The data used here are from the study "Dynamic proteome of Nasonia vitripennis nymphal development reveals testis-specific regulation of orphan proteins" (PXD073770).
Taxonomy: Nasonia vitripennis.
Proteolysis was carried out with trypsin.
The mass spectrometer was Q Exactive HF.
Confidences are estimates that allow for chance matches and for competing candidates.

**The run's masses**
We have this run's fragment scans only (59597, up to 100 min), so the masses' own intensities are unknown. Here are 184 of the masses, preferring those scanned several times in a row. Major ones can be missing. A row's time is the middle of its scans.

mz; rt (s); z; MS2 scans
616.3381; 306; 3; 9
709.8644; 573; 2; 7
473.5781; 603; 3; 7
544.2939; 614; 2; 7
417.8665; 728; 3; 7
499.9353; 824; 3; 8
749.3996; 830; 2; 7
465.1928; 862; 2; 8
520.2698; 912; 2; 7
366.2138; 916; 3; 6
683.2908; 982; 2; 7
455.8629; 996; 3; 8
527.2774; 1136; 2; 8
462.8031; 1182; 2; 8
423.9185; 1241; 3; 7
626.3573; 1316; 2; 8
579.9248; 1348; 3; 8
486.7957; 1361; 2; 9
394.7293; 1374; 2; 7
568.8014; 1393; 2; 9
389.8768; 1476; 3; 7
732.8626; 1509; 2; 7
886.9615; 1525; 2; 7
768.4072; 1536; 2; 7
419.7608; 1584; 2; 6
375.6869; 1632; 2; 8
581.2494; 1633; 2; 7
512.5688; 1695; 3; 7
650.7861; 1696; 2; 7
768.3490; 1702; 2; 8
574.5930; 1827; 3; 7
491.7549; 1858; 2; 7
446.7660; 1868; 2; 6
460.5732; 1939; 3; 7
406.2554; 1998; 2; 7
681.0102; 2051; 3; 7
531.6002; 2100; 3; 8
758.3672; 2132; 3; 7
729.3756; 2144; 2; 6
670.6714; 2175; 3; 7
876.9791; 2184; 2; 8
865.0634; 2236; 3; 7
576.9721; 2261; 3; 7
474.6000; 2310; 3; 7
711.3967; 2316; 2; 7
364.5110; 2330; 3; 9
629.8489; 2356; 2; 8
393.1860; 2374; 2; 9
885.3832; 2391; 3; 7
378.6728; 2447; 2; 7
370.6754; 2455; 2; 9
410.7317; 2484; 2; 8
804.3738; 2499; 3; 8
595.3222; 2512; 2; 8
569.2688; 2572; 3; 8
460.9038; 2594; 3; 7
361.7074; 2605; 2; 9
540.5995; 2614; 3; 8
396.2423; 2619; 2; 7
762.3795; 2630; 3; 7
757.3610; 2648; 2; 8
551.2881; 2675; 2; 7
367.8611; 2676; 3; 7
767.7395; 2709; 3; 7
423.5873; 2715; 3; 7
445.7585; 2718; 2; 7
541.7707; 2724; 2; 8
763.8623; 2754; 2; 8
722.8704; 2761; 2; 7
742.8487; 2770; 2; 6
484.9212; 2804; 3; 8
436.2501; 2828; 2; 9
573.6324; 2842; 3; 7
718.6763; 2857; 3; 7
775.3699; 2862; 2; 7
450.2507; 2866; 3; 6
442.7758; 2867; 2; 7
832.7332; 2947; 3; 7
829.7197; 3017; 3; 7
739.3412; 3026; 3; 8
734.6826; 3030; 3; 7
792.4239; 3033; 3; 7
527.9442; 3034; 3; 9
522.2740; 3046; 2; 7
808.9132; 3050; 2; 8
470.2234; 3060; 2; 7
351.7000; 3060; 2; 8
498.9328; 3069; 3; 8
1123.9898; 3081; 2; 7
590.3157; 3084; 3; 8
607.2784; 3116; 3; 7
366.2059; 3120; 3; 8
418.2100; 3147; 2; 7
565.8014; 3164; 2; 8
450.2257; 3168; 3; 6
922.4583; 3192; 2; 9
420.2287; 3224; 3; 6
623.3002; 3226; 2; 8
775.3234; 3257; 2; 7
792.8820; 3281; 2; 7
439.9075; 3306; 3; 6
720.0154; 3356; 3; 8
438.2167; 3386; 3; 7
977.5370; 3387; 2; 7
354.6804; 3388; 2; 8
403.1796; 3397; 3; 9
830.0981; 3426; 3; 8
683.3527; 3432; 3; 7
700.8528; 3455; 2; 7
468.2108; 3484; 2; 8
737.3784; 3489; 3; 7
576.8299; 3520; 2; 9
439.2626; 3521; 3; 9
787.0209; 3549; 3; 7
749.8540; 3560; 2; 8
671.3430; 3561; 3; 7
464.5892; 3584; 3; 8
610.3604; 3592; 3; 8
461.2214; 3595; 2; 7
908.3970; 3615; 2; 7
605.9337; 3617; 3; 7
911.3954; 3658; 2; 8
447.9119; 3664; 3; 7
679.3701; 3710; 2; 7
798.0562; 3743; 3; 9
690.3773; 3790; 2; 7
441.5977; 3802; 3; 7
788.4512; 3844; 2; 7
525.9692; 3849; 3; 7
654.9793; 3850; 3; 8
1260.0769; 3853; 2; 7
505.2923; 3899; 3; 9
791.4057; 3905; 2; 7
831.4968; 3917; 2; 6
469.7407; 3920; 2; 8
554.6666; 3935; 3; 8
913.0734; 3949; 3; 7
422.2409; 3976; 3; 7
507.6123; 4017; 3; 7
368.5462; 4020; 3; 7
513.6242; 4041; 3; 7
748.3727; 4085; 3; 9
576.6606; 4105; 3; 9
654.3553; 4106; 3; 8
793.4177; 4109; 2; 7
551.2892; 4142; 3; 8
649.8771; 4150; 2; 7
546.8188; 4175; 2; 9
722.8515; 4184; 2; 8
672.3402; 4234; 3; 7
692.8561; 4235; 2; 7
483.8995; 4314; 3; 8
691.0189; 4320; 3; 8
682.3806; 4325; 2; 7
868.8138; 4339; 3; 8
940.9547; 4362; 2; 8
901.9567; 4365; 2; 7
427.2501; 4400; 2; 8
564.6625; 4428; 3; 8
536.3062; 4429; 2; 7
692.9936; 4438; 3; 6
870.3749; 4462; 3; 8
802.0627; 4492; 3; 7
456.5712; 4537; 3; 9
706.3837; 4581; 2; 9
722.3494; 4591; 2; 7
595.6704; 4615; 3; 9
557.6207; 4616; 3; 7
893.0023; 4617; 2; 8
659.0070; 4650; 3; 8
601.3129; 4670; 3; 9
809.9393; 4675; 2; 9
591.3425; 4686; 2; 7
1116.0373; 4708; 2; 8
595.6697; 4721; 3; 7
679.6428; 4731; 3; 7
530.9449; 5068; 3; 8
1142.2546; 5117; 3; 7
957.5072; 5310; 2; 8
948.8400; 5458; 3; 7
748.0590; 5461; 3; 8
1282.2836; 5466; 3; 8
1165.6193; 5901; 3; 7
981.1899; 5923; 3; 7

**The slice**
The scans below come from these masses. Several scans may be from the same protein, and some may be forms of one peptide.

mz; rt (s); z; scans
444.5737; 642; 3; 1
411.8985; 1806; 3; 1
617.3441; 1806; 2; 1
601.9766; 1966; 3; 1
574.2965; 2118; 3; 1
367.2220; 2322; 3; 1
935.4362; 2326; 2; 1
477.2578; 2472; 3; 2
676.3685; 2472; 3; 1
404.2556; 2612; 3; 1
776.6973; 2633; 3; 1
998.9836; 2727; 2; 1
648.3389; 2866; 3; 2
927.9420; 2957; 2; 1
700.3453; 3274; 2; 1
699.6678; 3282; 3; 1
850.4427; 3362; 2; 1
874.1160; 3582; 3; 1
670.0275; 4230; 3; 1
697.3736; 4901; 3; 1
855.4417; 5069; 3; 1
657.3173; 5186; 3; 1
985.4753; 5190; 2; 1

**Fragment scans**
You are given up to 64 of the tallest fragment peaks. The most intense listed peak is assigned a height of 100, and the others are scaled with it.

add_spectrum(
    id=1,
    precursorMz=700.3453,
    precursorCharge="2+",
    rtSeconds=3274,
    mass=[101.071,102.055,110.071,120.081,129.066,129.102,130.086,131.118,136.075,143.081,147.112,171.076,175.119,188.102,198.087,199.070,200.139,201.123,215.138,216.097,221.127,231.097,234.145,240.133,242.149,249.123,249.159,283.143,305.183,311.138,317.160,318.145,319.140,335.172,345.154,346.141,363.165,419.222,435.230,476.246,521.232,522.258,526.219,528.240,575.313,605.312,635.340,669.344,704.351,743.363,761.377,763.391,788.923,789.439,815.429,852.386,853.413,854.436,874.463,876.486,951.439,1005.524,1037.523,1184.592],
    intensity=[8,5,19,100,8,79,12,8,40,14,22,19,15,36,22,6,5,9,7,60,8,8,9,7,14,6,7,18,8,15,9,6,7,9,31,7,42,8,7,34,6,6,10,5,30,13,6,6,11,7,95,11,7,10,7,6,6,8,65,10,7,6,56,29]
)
Assignments: y1 = 147.112; y2 = 234.145; y3 = 305.183; y4 = 419.222; y5 = 476.246; y6 = 575.313; y7 = 704.351; y8 = 761.377; y9 = 874.463; y10 = 1037.523; y11 = 1184.592; b2 = 216.097; b3 = 363.165; y1-H2O = 129.102; y1-NH3 = 130.086; y8-H2O = 743.363; b2-H2O = 198.087; b2-NH3 = 199.070; b3-H2O = 345.154; b3-NH3 = 346.141; a2 = 188.102; a3 = 335.172; internal TF-CO = 221.127; internal TF = 249.123; internal FY-CO = 283.143; internal FY = 311.138; imm E = 102.055; imm F = 120.081; imm Y = 136.075
Candidate peptides: {"NTFYLGEVGNASK": "99%"}
Protein: Cytokine-like nuclear factor N-PAC (100115847, A0A7M7G5L3)

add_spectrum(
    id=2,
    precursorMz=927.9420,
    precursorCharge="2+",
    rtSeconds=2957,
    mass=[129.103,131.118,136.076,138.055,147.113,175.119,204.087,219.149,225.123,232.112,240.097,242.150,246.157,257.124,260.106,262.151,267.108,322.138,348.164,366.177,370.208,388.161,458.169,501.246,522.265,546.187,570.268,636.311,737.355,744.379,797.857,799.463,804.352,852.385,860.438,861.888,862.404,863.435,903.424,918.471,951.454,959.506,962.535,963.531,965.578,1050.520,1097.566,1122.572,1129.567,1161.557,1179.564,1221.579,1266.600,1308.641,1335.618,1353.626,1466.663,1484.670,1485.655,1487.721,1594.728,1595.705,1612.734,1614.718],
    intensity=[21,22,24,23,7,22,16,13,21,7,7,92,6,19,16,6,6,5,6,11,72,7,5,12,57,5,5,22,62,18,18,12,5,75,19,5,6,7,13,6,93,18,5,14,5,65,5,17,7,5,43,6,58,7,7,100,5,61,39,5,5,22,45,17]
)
Assignments: y1 = 175.119; y2 = 262.151; y4 = 522.265; y5 = 636.311; y6 = 737.355; y7 = 852.385; y8 = 951.454; y9 = 1050.520; y10 = 1179.564; y11 = 1266.600; y12 = 1353.626; y13 = 1484.670; y14 = 1612.734; b2 = 242.150; b3 = 370.208; b4 = 501.246; b7 = 804.352; b8 = 903.424; y10-H2O = 1161.557; y12-H2O = 1335.618; y13-H2O = 1466.663; y14-H2O = 1594.728; y14-NH3 = 1595.705; y14-H2O++ = 797.857; y15-H2O++ = 861.888; b2-NH3 = 225.123; b5-H2O = 570.268; internal QM-CO = 232.112; internal QQ = 257.124; internal QM = 260.106; imm Y = 136.076
Candidate peptides: {"IQQMSSEVVDTNPYSR via the M+1 peak": "99%"}
Protein: Ubiquitin-like modifier-activating enzyme 5 (100116228, A0A7M7IU94)

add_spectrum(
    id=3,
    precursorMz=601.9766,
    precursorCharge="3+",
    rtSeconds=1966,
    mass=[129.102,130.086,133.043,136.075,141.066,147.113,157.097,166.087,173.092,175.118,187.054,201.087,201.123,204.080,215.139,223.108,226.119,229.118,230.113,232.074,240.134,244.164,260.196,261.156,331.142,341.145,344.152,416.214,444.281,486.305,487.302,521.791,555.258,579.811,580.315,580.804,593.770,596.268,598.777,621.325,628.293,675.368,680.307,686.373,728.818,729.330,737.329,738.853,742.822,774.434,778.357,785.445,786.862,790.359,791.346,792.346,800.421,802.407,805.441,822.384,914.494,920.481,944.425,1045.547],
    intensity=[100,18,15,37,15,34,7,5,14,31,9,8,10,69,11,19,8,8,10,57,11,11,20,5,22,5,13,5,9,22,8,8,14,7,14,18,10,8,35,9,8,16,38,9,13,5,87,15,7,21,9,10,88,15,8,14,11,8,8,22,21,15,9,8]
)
Assignments: y1 = 147.113; y2 = 260.196; y5 = 621.325; y7 = 805.441; y8 = 920.481; b2 = 201.087; b4 = 416.214; b6 = 628.293; y1-H2O = 129.102; y1-NH3 = 130.086; y10-H2O++ = 579.811; a2 = 173.092
Candidate peptides: {"AEKSPDQKDAIMETIK": "90%"}
Protein: C3H1-type domain-containing protein (100115800, A0A7M7ITN3)

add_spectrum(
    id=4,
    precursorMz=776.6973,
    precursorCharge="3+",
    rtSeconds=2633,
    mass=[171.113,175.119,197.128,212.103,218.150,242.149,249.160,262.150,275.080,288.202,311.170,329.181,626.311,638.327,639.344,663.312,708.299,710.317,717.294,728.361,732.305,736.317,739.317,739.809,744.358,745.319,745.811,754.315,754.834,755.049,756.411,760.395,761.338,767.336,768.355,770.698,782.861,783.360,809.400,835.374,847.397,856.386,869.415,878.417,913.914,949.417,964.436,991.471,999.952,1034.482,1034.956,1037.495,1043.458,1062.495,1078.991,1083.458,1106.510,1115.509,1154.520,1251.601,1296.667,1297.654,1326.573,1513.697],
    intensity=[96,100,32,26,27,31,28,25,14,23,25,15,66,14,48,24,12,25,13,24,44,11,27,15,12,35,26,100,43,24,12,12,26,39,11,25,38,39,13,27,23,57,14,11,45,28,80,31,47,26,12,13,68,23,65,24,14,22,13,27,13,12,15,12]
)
Assignments: -
Candidate peptides: no reliable match

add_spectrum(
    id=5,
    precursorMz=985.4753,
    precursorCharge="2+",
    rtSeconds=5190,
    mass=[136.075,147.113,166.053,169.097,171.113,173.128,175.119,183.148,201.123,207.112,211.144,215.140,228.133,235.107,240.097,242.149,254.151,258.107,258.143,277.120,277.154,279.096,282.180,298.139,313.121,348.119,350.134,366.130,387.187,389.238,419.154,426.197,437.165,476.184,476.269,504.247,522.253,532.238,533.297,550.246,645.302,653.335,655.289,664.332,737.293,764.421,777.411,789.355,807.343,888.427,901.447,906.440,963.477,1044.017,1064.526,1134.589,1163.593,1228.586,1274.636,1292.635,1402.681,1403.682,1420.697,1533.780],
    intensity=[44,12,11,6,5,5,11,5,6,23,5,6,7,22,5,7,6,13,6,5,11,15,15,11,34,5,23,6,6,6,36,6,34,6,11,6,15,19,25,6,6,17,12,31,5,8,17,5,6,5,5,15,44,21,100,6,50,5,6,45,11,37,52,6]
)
Assignments: y1 = 147.113; y3 = 389.238; y4 = 476.269; y5 = 533.297; y6 = 664.332; y7 = 777.411; y9 = 963.477; y10 = 1064.526; y11 = 1163.593; y12 = 1292.635; y13 = 1420.697; y14 = 1533.780; b2 = 235.107; b3 = 350.134; b4 = 437.165; b5 = 550.246; b7 = 807.343; y2-H2O = 258.143; y12-H2O = 1274.636; y13-H2O = 1402.681; b4-H2O = 419.154; b5-H2O = 532.238; a2 = 207.112; a5 = 522.253; internal SI-CO = 173.128; internal SI = 201.123; internal QE-H2O = 240.097; internal IQ = 242.149; internal QE = 258.107; internal YD = 279.096; internal YDS-H2O = 348.119; internal YDS = 366.130; internal EVTG = 387.187; imm Y = 136.075
Candidate peptides: {"AYDSIQEVTGEIMGSLEK": "99%"}
Protein: Peroxisomal multifunctional enzyme type 2 (100123018, A0A7M7G8S9)

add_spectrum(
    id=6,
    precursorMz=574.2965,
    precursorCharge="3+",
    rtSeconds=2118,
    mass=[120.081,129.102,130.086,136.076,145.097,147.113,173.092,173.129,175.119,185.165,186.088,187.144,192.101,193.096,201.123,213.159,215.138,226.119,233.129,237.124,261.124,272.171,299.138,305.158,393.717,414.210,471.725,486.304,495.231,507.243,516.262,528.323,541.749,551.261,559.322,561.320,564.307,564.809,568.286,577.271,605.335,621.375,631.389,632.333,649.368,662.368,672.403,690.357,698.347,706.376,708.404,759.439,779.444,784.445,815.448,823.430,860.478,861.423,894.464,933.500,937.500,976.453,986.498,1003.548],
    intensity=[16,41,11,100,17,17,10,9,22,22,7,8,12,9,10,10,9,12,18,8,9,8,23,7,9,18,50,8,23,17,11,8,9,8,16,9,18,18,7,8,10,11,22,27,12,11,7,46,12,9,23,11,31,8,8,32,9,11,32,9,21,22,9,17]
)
Assignments: y1 = 175.119; y5 = 621.375; y6 = 708.404; y7 = 779.444; y8 = 894.464; y9++ = 516.262; b5 = 561.320; b6 = 690.357; b7++ = 414.210; b8++ = 471.725; b9++ = 507.243; b4-NH3++ = 237.124; b10-H2O++ = 541.749; b11-H2O++ = 577.271; parent-H2O+++ = 568.286; imm Y = 136.076
Candidate peptides: {"RLGYAEHDASAVYIR": "99%"}
Protein: Cytokine-like nuclear factor N-PAC (100115847, A0A7M7G5L3)

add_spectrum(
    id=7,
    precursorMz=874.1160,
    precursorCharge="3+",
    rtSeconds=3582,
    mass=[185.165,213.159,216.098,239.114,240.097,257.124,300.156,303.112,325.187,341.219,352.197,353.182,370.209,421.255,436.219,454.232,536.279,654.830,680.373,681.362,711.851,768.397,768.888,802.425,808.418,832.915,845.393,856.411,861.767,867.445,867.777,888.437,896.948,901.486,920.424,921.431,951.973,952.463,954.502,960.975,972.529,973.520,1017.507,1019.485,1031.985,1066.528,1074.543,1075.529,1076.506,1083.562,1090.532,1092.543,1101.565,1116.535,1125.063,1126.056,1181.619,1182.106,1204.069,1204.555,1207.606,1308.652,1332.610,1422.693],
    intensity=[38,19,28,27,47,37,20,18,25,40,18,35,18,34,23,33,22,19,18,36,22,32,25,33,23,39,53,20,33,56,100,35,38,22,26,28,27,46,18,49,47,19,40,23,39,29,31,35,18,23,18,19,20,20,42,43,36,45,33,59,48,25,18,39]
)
Assignments: -
Candidate peptides: unassigned

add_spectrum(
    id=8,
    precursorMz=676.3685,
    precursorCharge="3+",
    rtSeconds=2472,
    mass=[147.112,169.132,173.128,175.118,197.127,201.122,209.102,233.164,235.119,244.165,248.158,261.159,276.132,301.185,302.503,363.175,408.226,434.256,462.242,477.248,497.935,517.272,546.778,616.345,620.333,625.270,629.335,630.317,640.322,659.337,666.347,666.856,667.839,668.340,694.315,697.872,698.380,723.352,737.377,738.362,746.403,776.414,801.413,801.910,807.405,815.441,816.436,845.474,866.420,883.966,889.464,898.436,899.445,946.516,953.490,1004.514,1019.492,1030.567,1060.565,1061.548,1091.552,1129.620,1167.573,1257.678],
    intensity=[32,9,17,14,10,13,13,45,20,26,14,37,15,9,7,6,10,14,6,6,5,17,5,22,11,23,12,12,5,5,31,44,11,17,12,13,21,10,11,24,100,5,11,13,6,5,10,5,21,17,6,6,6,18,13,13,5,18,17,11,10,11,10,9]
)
Assignments: y1 = 175.118; y5 = 517.272; y6 = 616.345; y8 = 845.474; y10 = 1030.567; y11 = 1129.620; y12 = 1257.678; y13++ = 697.872; y14++ = 746.403; y16++ = 883.966; b2 = 261.159; b3 = 408.226; y12-H2O++ = 620.333; y15-NH3++ = 801.910; a2 = 233.164; internal QPH = 363.175; internal PHQV = 462.242; y13++ isotope = 698.380
Candidate peptides: {"LFFQPHQVGQTKVEAAAR": "99%"}
Protein: Ubiquitin-like modifier-activating enzyme 5 (100116228, A0A7M7IU94)

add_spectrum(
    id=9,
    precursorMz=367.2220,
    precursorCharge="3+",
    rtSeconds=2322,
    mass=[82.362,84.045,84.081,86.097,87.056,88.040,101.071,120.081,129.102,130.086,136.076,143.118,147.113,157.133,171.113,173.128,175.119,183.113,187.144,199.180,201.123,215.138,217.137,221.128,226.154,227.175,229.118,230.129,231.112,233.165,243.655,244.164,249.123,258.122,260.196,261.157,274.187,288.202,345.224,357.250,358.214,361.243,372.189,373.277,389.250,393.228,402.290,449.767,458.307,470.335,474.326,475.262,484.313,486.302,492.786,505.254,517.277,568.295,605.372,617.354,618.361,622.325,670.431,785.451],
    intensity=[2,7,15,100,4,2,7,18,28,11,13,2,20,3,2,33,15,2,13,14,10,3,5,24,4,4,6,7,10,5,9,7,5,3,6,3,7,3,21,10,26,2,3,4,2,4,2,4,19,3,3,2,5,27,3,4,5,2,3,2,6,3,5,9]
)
Assignments: y2 = 260.196; y3 = 357.250; y7 = 785.451; y7++ = 393.228; y8++ = 449.767; b2 = 201.123; b2-H2O = 183.113; a2 = 173.128; imm K-NH3 = 84.081; imm L/I = 86.097; imm N = 87.056; imm D = 88.040
Candidate peptides: {"SLIDANKPKL via the M+1 peak": "70%"}
Protein: Peroxisomal multifunctional enzyme type 2 (100123018, A0A7M7G8S9), if the peptide is right

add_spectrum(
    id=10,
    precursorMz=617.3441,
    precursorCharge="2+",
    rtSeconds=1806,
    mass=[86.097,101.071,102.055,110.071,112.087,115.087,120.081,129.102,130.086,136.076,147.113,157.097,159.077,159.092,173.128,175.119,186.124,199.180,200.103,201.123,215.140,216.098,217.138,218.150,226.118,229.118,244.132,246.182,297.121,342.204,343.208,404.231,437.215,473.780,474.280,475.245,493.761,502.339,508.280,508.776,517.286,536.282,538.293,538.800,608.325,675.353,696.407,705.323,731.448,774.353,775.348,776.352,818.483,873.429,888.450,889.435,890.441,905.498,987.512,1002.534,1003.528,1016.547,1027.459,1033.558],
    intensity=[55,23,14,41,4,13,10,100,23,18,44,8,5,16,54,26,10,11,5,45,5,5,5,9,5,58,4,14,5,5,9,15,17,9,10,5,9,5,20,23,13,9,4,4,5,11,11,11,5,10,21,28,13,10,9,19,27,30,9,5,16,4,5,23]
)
Assignments: y1 = 147.113; y6 = 731.448; y7 = 818.483; y8 = 905.498; y9 = 1033.558; y9++ = 517.286; b2 = 201.123; y1-H2O = 129.102; y1-NH3 = 130.086; y9-NH3 = 1016.547; y9-H2O++ = 508.280; y9-NH3++ = 508.776; a2 = 173.128; imm L/I = 86.097; imm Q = 101.071; imm R-NH3 = 112.087
Candidate peptides: {"TVQSSIDSLRK": "99%"}
Protein: C3H1-type domain-containing protein (100115800, A0A7M7ITN3)

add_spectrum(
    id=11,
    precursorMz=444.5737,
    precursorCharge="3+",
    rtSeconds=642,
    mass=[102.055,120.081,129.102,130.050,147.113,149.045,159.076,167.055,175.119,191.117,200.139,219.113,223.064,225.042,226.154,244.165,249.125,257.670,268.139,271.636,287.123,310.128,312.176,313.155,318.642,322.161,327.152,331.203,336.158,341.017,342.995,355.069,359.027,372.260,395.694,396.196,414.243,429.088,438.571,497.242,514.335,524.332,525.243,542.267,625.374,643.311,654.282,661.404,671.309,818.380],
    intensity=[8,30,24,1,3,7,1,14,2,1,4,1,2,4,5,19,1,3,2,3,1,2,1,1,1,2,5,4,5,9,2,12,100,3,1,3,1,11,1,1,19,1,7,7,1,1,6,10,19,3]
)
Assignments: y1 = 147.113; y2 = 244.165; y3 = 372.260; y5 = 514.335; y5++ = 257.670; y6 = 661.404; y6++ = 331.203; b4 = 542.267; b4++ = 271.636; b5 = 671.309; b5++ = 336.158; b6 = 818.380; y1-H2O = 129.102; y2-H2O = 226.154; b2-NH3 = 268.139; b3-NH3 = 396.196; b4-NH3 = 525.243; b5-NH3 = 654.282; b5-H2O++ = 327.152; a5 = 643.311; parent-H2O+++ = 438.571; internal FA-CO = 191.117; internal AK = 200.139; internal FA = 219.113; imm E = 102.055; imm F = 120.081
Candidate peptides: {"QRQEEFAAKPK": "99%"}
Protein: Ubiquitin-like modifier-activating enzyme 5 (100116228, A0A7M7IU94)

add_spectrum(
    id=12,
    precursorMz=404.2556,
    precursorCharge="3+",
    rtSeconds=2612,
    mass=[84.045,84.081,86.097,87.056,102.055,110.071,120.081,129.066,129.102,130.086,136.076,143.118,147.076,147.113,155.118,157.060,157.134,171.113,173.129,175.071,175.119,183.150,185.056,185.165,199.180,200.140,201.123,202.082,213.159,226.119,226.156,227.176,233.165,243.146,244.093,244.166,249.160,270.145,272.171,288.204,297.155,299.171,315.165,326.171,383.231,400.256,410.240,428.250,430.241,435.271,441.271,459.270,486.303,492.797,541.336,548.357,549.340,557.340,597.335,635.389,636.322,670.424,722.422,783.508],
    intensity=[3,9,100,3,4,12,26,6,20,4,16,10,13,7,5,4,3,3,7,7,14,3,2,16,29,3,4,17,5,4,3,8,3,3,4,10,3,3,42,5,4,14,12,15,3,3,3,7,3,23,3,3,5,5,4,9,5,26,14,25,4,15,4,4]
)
Assignments: y1 = 147.113; y2 = 244.166; y4 = 486.303; y5 = 557.340; y6 = 670.424; y7 = 783.508; y9++ = 492.797; y10++ = 549.340; b2 = 227.176; b4 = 428.250; b5 = 541.336; y1-H2O = 129.102; y1-NH3 = 130.086; y2-H2O = 226.156; b4-H2O = 410.240; a2 = 199.180; a4 = 400.256; internal LSN-H2O = 297.155; internal LAN = 299.171; internal LSN = 315.165; imm K-NH3 = 84.081; imm L/I = 86.097; imm N = 87.056
Candidate peptides: {"LLSNLLANKPK": "99%"}
Protein: General vesicular transport factor p115 (A0A7M7T6D7)

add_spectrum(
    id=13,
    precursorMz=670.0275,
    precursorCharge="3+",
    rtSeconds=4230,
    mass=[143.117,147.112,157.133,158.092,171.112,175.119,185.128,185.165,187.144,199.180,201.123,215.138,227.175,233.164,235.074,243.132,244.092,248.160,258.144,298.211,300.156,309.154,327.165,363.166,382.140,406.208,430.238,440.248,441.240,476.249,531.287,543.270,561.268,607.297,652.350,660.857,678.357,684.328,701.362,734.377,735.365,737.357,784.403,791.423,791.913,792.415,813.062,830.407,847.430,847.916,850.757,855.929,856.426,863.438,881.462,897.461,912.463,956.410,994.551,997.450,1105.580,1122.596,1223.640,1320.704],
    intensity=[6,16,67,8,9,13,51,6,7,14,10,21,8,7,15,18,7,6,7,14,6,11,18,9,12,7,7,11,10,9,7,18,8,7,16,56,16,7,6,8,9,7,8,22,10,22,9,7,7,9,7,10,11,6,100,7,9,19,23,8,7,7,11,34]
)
Assignments: y1 = 147.112; y3 = 406.208; y4 = 543.270; y6 = 784.403; y7 = 881.462; y7++ = 441.240; y8 = 994.551; y9 = 1122.596; y10 = 1223.640; y11 = 1320.704; y11++ = 660.857; y14++ = 791.423; y15++ = 855.929; y16++ = 912.463; b2 = 185.128; b3 = 298.211; y2-NH3 = 258.144; y9-NH3 = 1105.580; y11-NH3++ = 652.350; y15-NH3++ = 847.430; a2 = 157.133; internal II-CO = 199.180; internal IE-CO = 215.138; internal II = 227.175; internal IE = 243.132; internal EGG = 244.092; internal IEG = 300.156; internal PTQ-H2O = 309.154; internal PTQ = 327.165; internal PTQL = 440.248; internal PLQHM = 607.297; y15++ isotope = 856.426
Candidate peptides: {"AIIEGGFPTQLPLQHMQK": "99%"}
Protein: Cytokine-like nuclear factor N-PAC (100115847, A0A7M7G5L3)

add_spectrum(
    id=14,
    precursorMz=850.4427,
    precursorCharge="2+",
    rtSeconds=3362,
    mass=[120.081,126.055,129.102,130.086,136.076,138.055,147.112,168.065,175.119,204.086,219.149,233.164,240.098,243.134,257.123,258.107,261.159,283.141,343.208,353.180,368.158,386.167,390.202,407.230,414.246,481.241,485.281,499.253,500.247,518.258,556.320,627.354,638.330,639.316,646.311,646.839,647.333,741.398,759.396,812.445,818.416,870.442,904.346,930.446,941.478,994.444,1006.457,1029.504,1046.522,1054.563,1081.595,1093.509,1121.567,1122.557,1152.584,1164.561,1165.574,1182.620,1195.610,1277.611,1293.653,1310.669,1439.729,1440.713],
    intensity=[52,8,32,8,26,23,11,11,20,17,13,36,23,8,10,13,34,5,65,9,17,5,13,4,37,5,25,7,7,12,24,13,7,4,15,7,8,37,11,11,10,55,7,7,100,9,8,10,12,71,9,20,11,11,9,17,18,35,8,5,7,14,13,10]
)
Assignments: y1 = 175.119; y3 = 343.208; y4 = 414.246; y5 = 485.281; y6 = 556.320; y7 = 627.354; y8 = 741.398; y9 = 870.442; y10 = 941.478; y11 = 1054.563; y12 = 1182.620; y13 = 1310.669; y14 = 1439.729; b2 = 261.159; b3 = 390.202; b4 = 518.258; b5 = 646.311; b6 = 759.396; y13-NH3 = 1293.653; y13-H2O++ = 646.839; y13-NH3++ = 647.333; b4-H2O = 500.247; a2 = 233.164; internal EQ-H2O = 240.098; internal LE = 243.134; internal QQ = 257.123; internal EQ = 258.107; internal EQQ-H2O = 368.158; internal EQQ = 386.167; internal LEQQ = 499.253; imm F = 120.081
Candidate peptides: {"FLEQQLAENAAAAPAR": "99%"}
Protein: Ubiquitin-like modifier-activating enzyme 5 (100116228, A0A7M7IU94)

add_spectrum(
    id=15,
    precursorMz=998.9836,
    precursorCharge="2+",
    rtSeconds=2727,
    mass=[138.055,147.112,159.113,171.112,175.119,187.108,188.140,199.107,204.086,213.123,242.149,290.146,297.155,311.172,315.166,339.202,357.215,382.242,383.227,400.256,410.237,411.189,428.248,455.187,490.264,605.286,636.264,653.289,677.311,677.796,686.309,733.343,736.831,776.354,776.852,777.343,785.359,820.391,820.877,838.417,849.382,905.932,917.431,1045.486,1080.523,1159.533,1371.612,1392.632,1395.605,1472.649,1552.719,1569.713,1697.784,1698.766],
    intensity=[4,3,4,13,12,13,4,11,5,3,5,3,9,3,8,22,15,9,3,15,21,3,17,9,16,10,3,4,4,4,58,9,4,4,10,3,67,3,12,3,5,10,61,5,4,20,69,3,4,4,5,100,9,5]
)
Assignments: y1 = 175.119; y2 = 290.146; y4 = 490.264; y5 = 605.286; y7 = 733.343; y8 = 820.391; y9 = 917.431; y10 = 1045.486; y11 = 1159.533; y13 = 1371.612; y13++ = 686.309; y14 = 1472.649; y14++ = 736.831; y15 = 1569.713; y15++ = 785.359; y16++ = 820.877; y17 = 1697.784; y17++ = 849.382; y18++ = 905.932; b2 = 187.108; b4 = 357.215; b5 = 428.248; b9 = 838.417; b11 = 1080.523; y13-H2O++ = 677.311; y13-NH3++ = 677.796; y15-H2O++ = 776.354; y15-NH3++ = 776.852; b4-H2O = 339.202; b5-H2O = 410.237; a2 = 159.113; a5 = 400.256; internal LG = 171.112; internal PT = 199.107; internal LGA = 242.149; internal PTPD = 411.189; internal PDNQ = 455.187; internal PTPDNQ = 653.289
Candidate peptides: {"SVLGAPTPDNQPSGADTVDR": "99%"}
Protein: General vesicular transport factor p115 (A0A7M7T6D7)

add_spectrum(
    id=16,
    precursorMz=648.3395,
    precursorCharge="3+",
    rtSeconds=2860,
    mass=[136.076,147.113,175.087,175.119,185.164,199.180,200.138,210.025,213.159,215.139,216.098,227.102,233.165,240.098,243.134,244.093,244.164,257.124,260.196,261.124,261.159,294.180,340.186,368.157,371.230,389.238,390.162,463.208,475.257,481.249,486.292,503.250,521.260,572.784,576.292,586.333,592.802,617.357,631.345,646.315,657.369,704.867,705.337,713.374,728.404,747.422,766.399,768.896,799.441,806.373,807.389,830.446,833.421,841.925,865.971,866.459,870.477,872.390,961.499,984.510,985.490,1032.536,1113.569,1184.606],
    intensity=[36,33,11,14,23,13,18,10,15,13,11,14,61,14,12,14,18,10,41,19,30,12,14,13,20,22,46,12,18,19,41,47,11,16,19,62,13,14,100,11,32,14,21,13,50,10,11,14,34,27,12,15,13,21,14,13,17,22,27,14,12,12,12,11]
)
Relative to scan 14, the neutral mass is about 243.13 Da heavier. Shared peaks include that scan's b2 and b5. Shifted by that mass: that scan's y3 to 586.333 (y5 here), y4 to 657.369 (y6 here), y5 to 728.404 (y7 here), y6 to 799.441 (y8 here), y7 to 870.477 (y9 here).
Assignments: y1 = 147.113; y5 = 586.333; y6 = 657.369; y7 = 728.404; y8 = 799.441; y9 = 870.477; y10 = 984.510; y11 = 1113.569; y12 = 1184.606; y12++ = 592.802; y14++ = 713.374; y16++ = 841.925; b2 = 261.159; b5 = 646.315; b7 = 830.446; y14-NH3++ = 704.867; y15-NH3++ = 768.896; y16-NH3++ = 833.421; a2 = 233.165; internal NAA = 257.124
Candidate peptides: {"FLEQQLAENAAAAPARDK": "99%"}
Protein: Ubiquitin-like modifier-activating enzyme 5 (100116228, A0A7M7IU94)

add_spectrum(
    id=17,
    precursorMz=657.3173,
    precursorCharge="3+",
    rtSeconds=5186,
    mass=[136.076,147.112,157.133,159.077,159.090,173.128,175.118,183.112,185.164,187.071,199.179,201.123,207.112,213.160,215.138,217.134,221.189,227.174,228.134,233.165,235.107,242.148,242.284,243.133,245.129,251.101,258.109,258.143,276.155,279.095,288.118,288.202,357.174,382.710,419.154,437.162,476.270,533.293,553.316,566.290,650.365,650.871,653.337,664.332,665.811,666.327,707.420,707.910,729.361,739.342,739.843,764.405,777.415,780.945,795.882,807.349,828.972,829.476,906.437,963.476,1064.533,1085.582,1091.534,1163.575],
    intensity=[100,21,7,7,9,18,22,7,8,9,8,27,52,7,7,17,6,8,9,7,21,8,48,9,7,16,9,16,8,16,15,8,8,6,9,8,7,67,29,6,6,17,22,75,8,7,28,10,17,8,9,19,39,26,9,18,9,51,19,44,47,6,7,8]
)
Same neutral mass as scan 5, at another charge and at about the same time. The peaks in common include scan 5's y1, y4, y5, y6, y7, y9, y10 and y11.
Assignments: y1 = 147.112; y2 = 276.155; y4 = 476.270; y5 = 533.293; y6 = 664.332; y7 = 777.415; y9 = 963.476; y10 = 1064.533; y11 = 1163.575; b2 = 235.107; b4 = 437.162; b7 = 807.349; y2-H2O = 258.143; b4-H2O = 419.154; a2 = 207.112; internal TG = 159.077; internal SI-CO = 173.128; internal SI-H2O = 183.112; internal GE = 187.071; internal SI = 201.123; internal EI-CO = 215.138; internal IM-CO = 217.134; internal IQ = 242.148; internal EI = 243.133; internal IM = 245.129; internal YD-CO = 251.101; internal QE = 258.109; internal YD = 279.095; internal TGE = 288.118; internal QEV = 357.174; imm Y = 136.076
Candidate peptides: {"AYDSIQEVTGEIMGSLEK": "99%"}
Protein: Peroxisomal multifunctional enzyme type 2 (100123018, A0A7M7G8S9)

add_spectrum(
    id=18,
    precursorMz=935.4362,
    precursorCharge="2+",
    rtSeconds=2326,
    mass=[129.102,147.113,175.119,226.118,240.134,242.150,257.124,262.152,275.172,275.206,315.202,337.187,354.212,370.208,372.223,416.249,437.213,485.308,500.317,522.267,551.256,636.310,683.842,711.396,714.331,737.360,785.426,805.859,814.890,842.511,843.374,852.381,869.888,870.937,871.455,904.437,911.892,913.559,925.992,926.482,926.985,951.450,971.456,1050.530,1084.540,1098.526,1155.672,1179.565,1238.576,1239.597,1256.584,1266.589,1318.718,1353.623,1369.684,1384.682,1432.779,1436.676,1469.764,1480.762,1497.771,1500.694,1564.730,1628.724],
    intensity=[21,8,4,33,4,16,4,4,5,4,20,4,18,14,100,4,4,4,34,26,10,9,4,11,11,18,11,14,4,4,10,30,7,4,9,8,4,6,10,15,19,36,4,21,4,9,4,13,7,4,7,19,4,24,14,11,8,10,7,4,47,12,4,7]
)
Assignments: y1 = 175.119; y2 = 262.152; y4 = 522.267; y5 = 636.310; y6 = 737.360; y7 = 852.381; y8 = 951.450; y9 = 1050.530; y10 = 1179.565; y11 = 1266.589; y12 = 1353.623; y14 = 1628.724; b2 = 242.150; b3 = 370.208; y14-CH4SO = 1564.730; y14-H2O++ = 805.859; y15-H2O++ = 869.888
Candidate peptides: {"IQQM(+15.99)SSEVVDTNPYSR": "99%"}
Protein: Ubiquitin-like modifier-activating enzyme 5 (100116228, A0A7M7IU94)
Likely also present: KLGEHNYELAASALPQK [z=2] - y1 = 147.113; y2 = 275.172; y3 = 372.223; y4 = 485.308; b8 = 971.456; b9 = 1084.540; b13 = 1384.682; b14 = 1497.771

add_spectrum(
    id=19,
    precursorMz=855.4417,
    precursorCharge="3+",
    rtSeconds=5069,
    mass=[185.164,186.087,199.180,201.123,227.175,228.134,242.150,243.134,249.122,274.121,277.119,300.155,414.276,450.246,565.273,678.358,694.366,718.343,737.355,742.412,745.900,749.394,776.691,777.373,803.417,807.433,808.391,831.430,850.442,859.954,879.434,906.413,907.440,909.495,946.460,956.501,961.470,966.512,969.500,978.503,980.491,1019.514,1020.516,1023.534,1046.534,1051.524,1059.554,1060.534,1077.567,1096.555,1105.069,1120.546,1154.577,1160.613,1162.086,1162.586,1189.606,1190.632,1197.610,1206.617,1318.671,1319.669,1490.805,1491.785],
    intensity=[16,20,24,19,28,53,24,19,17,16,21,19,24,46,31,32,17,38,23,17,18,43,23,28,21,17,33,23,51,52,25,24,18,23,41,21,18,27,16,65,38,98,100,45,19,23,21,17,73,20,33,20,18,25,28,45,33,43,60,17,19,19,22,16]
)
Assignments: y4 = 450.246; y5 = 565.273; y6 = 678.358; y7 = 749.394; y8 = 850.442; y9 = 978.503; y10 = 1077.567; y14 = 1490.805; y14++ = 745.900; y15++ = 803.417; y16++ = 859.954; y17++ = 909.495; y18++ = 966.512; y19++ = 1023.534; y20++ = 1105.069; y21++ = 1162.086; y22++ = 1197.610; b3 = 242.150; y9-NH3 = 961.470; y10-H2O = 1059.554; y10-NH3 = 1060.534; y20-NH3++ = 1096.555; internal AN = 186.087; internal VQ = 228.134; internal AID = 300.155; y21++ isotope = 1162.586
Candidate peptides: {"AVANYNNVLDGDKIVQTAIDAFGR": "99%"}
Protein: Peroxisomal multifunctional enzyme type 2 (100123018, A0A7M7G8S9)

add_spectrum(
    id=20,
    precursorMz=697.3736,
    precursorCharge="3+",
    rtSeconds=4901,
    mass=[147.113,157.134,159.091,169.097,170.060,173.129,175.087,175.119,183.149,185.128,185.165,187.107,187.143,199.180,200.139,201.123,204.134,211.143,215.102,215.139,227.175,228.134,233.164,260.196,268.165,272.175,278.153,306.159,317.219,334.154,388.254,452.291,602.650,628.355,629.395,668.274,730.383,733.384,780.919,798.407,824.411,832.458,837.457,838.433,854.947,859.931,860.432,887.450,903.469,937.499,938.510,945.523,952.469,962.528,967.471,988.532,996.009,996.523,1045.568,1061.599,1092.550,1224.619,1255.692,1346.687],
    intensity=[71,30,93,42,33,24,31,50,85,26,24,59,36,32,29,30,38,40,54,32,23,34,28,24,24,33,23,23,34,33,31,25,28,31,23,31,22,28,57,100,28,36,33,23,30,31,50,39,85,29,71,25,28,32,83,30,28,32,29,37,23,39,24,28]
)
Assignments: y1 = 147.113; y2 = 204.134; y3 = 317.219; y4 = 388.254; y6 = 629.395; y9 = 988.532; y12 = 1346.687; y13++ = 730.383; y14++ = 780.919; y15++ = 837.457; y17++ = 938.510; y18++ = 996.009; b2 = 215.102; b16++ = 887.450; a2 = 187.107
Candidate peptides: {"VDTTLTIDDKDMIQLALGK": "99%"}
Protein: Peroxisomal multifunctional enzyme type 2 (100123018, A0A7M7G8S9)

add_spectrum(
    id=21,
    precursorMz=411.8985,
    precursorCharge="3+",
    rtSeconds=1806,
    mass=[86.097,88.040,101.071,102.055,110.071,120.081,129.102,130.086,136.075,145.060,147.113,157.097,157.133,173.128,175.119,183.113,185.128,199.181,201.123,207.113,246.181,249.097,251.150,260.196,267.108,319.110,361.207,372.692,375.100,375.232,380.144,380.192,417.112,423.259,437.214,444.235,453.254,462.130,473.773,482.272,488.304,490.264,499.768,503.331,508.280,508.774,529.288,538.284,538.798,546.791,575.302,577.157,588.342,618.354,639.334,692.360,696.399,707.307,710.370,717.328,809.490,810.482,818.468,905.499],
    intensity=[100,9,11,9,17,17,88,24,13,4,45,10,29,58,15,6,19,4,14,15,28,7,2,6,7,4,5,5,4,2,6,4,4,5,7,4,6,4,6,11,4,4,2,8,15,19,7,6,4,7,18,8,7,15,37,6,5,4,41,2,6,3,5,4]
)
Same neutral mass as scan 10, at another charge and at about the same time. The peaks in common include that scan's b2, y1, y7 and y8.
Assignments: y1 = 147.113; y4 = 503.331; y5 = 618.354; y7 = 818.468; y8 = 905.499; y8++ = 453.254; b2 = 201.123; y1-H2O = 129.102; y1-NH3 = 130.086; y9-H2O++ = 508.280; y9-NH3++ = 508.774; b2-H2O = 183.113; a2 = 173.128; imm L/I = 86.097; imm D = 88.040; imm Q = 101.071
Candidate peptides: {"TVQSSIDSLRK": "99%"}
Protein: C3H1-type domain-containing protein (100115800, A0A7M7ITN3)

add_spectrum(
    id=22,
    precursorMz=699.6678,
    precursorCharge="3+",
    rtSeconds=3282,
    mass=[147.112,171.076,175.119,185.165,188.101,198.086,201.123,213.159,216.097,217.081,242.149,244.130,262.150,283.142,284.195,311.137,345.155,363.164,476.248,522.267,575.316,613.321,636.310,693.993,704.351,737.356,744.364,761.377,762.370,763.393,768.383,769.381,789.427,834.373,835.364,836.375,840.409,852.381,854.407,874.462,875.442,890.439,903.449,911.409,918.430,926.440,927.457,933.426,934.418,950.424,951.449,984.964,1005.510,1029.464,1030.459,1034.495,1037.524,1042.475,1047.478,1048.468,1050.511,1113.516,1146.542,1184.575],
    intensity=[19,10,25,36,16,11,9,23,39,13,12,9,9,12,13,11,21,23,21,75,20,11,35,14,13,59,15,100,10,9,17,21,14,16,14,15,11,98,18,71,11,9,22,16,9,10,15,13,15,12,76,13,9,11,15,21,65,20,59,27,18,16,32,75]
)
Compared with scan 18, the neutral mass is about 227.12 Da heavier. Recurring here: that scan's y1, y2, y4, y5, y6, y7, y8 and y9.
Assignments: y1 = 175.119; y2 = 262.150; y4 = 522.267; y5 = 636.310; y6 = 737.356; y7 = 852.381; y8 = 951.449; y9 = 1050.511; b2 = 244.130; b5 = 613.321; b6 = 744.364; b8 = 918.430; b9 = 1047.478; b10 = 1146.542; y7-H2O = 834.373; y7-NH3 = 835.364; y8-H2O = 933.426; y8-NH3 = 934.418; b9-H2O = 1029.464; b9-NH3 = 1030.459; a8 = 890.439; parent-NH3+++ = 693.993; internal SE = 217.081; internal IQ = 242.149
Candidate peptides: {"DKIQQMSSEVVDTNPYSR": "99%"}
Protein: Ubiquitin-like modifier-activating enzyme 5 (100116228, A0A7M7IU94)
Likely also present: NTFYLGEVGNASK [z=2] - y1 = 147.112; b2 = 216.097; b3 = 363.164; y5 = 476.248; y6 = 575.316; y7 = 704.351; y8 = 761.377; y9 = 874.462; y10 = 1037.524

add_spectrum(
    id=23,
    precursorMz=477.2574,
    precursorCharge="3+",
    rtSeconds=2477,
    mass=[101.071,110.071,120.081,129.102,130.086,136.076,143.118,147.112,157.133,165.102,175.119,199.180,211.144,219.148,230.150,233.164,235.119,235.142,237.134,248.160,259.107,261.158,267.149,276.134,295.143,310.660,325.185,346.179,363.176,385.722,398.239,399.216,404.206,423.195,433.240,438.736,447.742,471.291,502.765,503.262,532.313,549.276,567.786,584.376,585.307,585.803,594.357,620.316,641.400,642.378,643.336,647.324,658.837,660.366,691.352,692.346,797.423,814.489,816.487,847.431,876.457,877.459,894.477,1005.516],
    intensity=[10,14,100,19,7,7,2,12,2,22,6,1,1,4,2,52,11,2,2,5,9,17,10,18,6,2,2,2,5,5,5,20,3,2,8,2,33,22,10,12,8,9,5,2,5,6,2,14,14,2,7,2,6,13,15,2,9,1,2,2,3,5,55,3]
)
Compared with scan 8, this peptide measures about 597.33 Da lighter. The peaks in common include that scan's b2. Moved by the same mass, divided by the ion's charge: that scan's y10 to 433.240 (y4 here), y13++ to 399.216 (y7++ here), y14++ to 447.742 (y8++ here), y16++ to 585.307 (y10++ here).
Assignments: y1 = 147.112; y2 = 248.160; y4 = 433.240; y5 = 532.313; y6 = 660.366; y7 = 797.423; y7++ = 399.216; y8 = 894.477; y8++ = 447.742; y10++ = 585.307; y11++ = 658.837; b2 = 261.158; y1-H2O = 129.102; y1-NH3 = 130.086; y2-H2O = 230.150; y6-NH3 = 643.336; y8-NH3 = 877.459; y8-H2O++ = 438.736; y9-NH3 = 1005.516; y9-H2O++ = 502.765; y9-NH3++ = 503.262; a2 = 233.164; internal PH = 235.119; internal FF-CO = 267.149; internal FQ = 276.134; internal FF = 295.143; internal QPH = 363.176; internal PHQVGQ = 647.324; imm Q = 101.071; imm H = 110.071; imm F = 120.081; y10++ isotope = 585.803
Candidate peptides: {"LFFQPHQVGQTK": "99%"}
Protein: Ubiquitin-like modifier-activating enzyme 5 (100116228, A0A7M7IU94)
Likely also present: HVSPAGAAVGIPLNK [z=3] - b2 = 237.134; y4 = 471.291; b6 = 549.276; y5 = 584.376; b7 = 620.316; y6 = 641.400; b8 = 691.352

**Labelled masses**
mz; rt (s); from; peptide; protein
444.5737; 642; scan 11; QRQEEFAAKPK; Ubiquitin-like modifier-activating enzyme 5 (A0A7M7IU94)
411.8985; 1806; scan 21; TVQSSIDSLRK; C3H1-type domain-containing protein (A0A7M7ITN3)
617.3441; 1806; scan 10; TVQSSIDSLRK; C3H1-type domain-containing protein (A0A7M7ITN3)
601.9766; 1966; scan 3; AEKSPDQKDAIMETIK; C3H1-type domain-containing protein (A0A7M7ITN3)
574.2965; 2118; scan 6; RLGYAEHDASAVYIR; Cytokine-like nuclear factor N-PAC (A0A7M7G5L3)
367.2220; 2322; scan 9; SLIDANKPKL via the M+1 peak (uncertain); Peroxisomal multifunctional enzyme type 2 (A0A7M7G8S9), if the peptide is right
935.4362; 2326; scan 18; IQQM(+15.99)SSEVVDTNPYSR; Ubiquitin-like modifier-activating enzyme 5 (A0A7M7IU94)
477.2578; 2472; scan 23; LFFQPHQVGQTK; Ubiquitin-like modifier-activating enzyme 5 (A0A7M7IU94)
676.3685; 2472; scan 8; LFFQPHQVGQTKVEAAAR; Ubiquitin-like modifier-activating enzyme 5 (A0A7M7IU94)
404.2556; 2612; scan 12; LLSNLLANKPK; General vesicular transport factor p115 (A0A7M7T6D7)
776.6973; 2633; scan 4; unlabelled; -
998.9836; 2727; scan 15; SVLGAPTPDNQPSGADTVDR; General vesicular transport factor p115 (A0A7M7T6D7)
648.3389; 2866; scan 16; FLEQQLAENAAAAPARDK; Ubiquitin-like modifier-activating enzyme 5 (A0A7M7IU94)
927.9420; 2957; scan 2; IQQMSSEVVDTNPYSR via the M+1 peak; Ubiquitin-like modifier-activating enzyme 5 (A0A7M7IU94)
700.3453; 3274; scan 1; NTFYLGEVGNASK; Cytokine-like nuclear factor N-PAC (A0A7M7G5L3)
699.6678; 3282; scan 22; DKIQQMSSEVVDTNPYSR; Ubiquitin-like modifier-activating enzyme 5 (A0A7M7IU94)
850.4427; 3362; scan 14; FLEQQLAENAAAAPAR; Ubiquitin-like modifier-activating enzyme 5 (A0A7M7IU94)
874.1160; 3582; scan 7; unlabelled; -
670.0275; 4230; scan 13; AIIEGGFPTQLPLQHMQK; Cytokine-like nuclear factor N-PAC (A0A7M7G5L3)
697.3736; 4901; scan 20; VDTTLTIDDKDMIQLALGK; Peroxisomal multifunctional enzyme type 2 (A0A7M7G8S9)
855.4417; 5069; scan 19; AVANYNNVLDGDKIVQTAIDAFGR; Peroxisomal multifunctional enzyme type 2 (A0A7M7G8S9)
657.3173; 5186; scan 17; AYDSIQEVTGEIMGSLEK; Peroxisomal multifunctional enzyme type 2 (A0A7M7G8S9)
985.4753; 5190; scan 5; AYDSIQEVTGEIMGSLEK; Peroxisomal multifunctional enzyme type 2 (A0A7M7G8S9)

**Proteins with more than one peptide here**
- Scans 1, 6 and 13: 3 peptides of Cytokine-like nuclear factor N-PAC (100115847, A0A7M7G5L3). These scans cover residues 382-394, 447-464 and 495-509 of its 512 residues.
- Scans 2, 8, 11, 14, 16, 18, 22 and 23: 7 peptides of Ubiquitin-like modifier-activating enzyme 5 (100116228, A0A7M7IU94). These scans cover residues 13-46, 107-124 and 300-310 of its 387 residues.
- Scans 3, 10 and 21: 2 peptides of C3H1-type domain-containing protein (100115800, A0A7M7ITN3). These scans cover residues 742-768 of its 1015 residues.
- Scans 5, 17, 19 and 20: 3 peptides of Peroxisomal multifunctional enzyme type 2 (100123018, A0A7M7G8S9). These scans cover residues 70-93, 286-303 and 669-687 of its 722 residues. Scan 9 may belong here too.
- Scans 12 and 15: 2 peptides of General vesicular transport factor p115 (A0A7M7T6D7). These scans cover residues 10-29 and 148-158 of its 844 residues.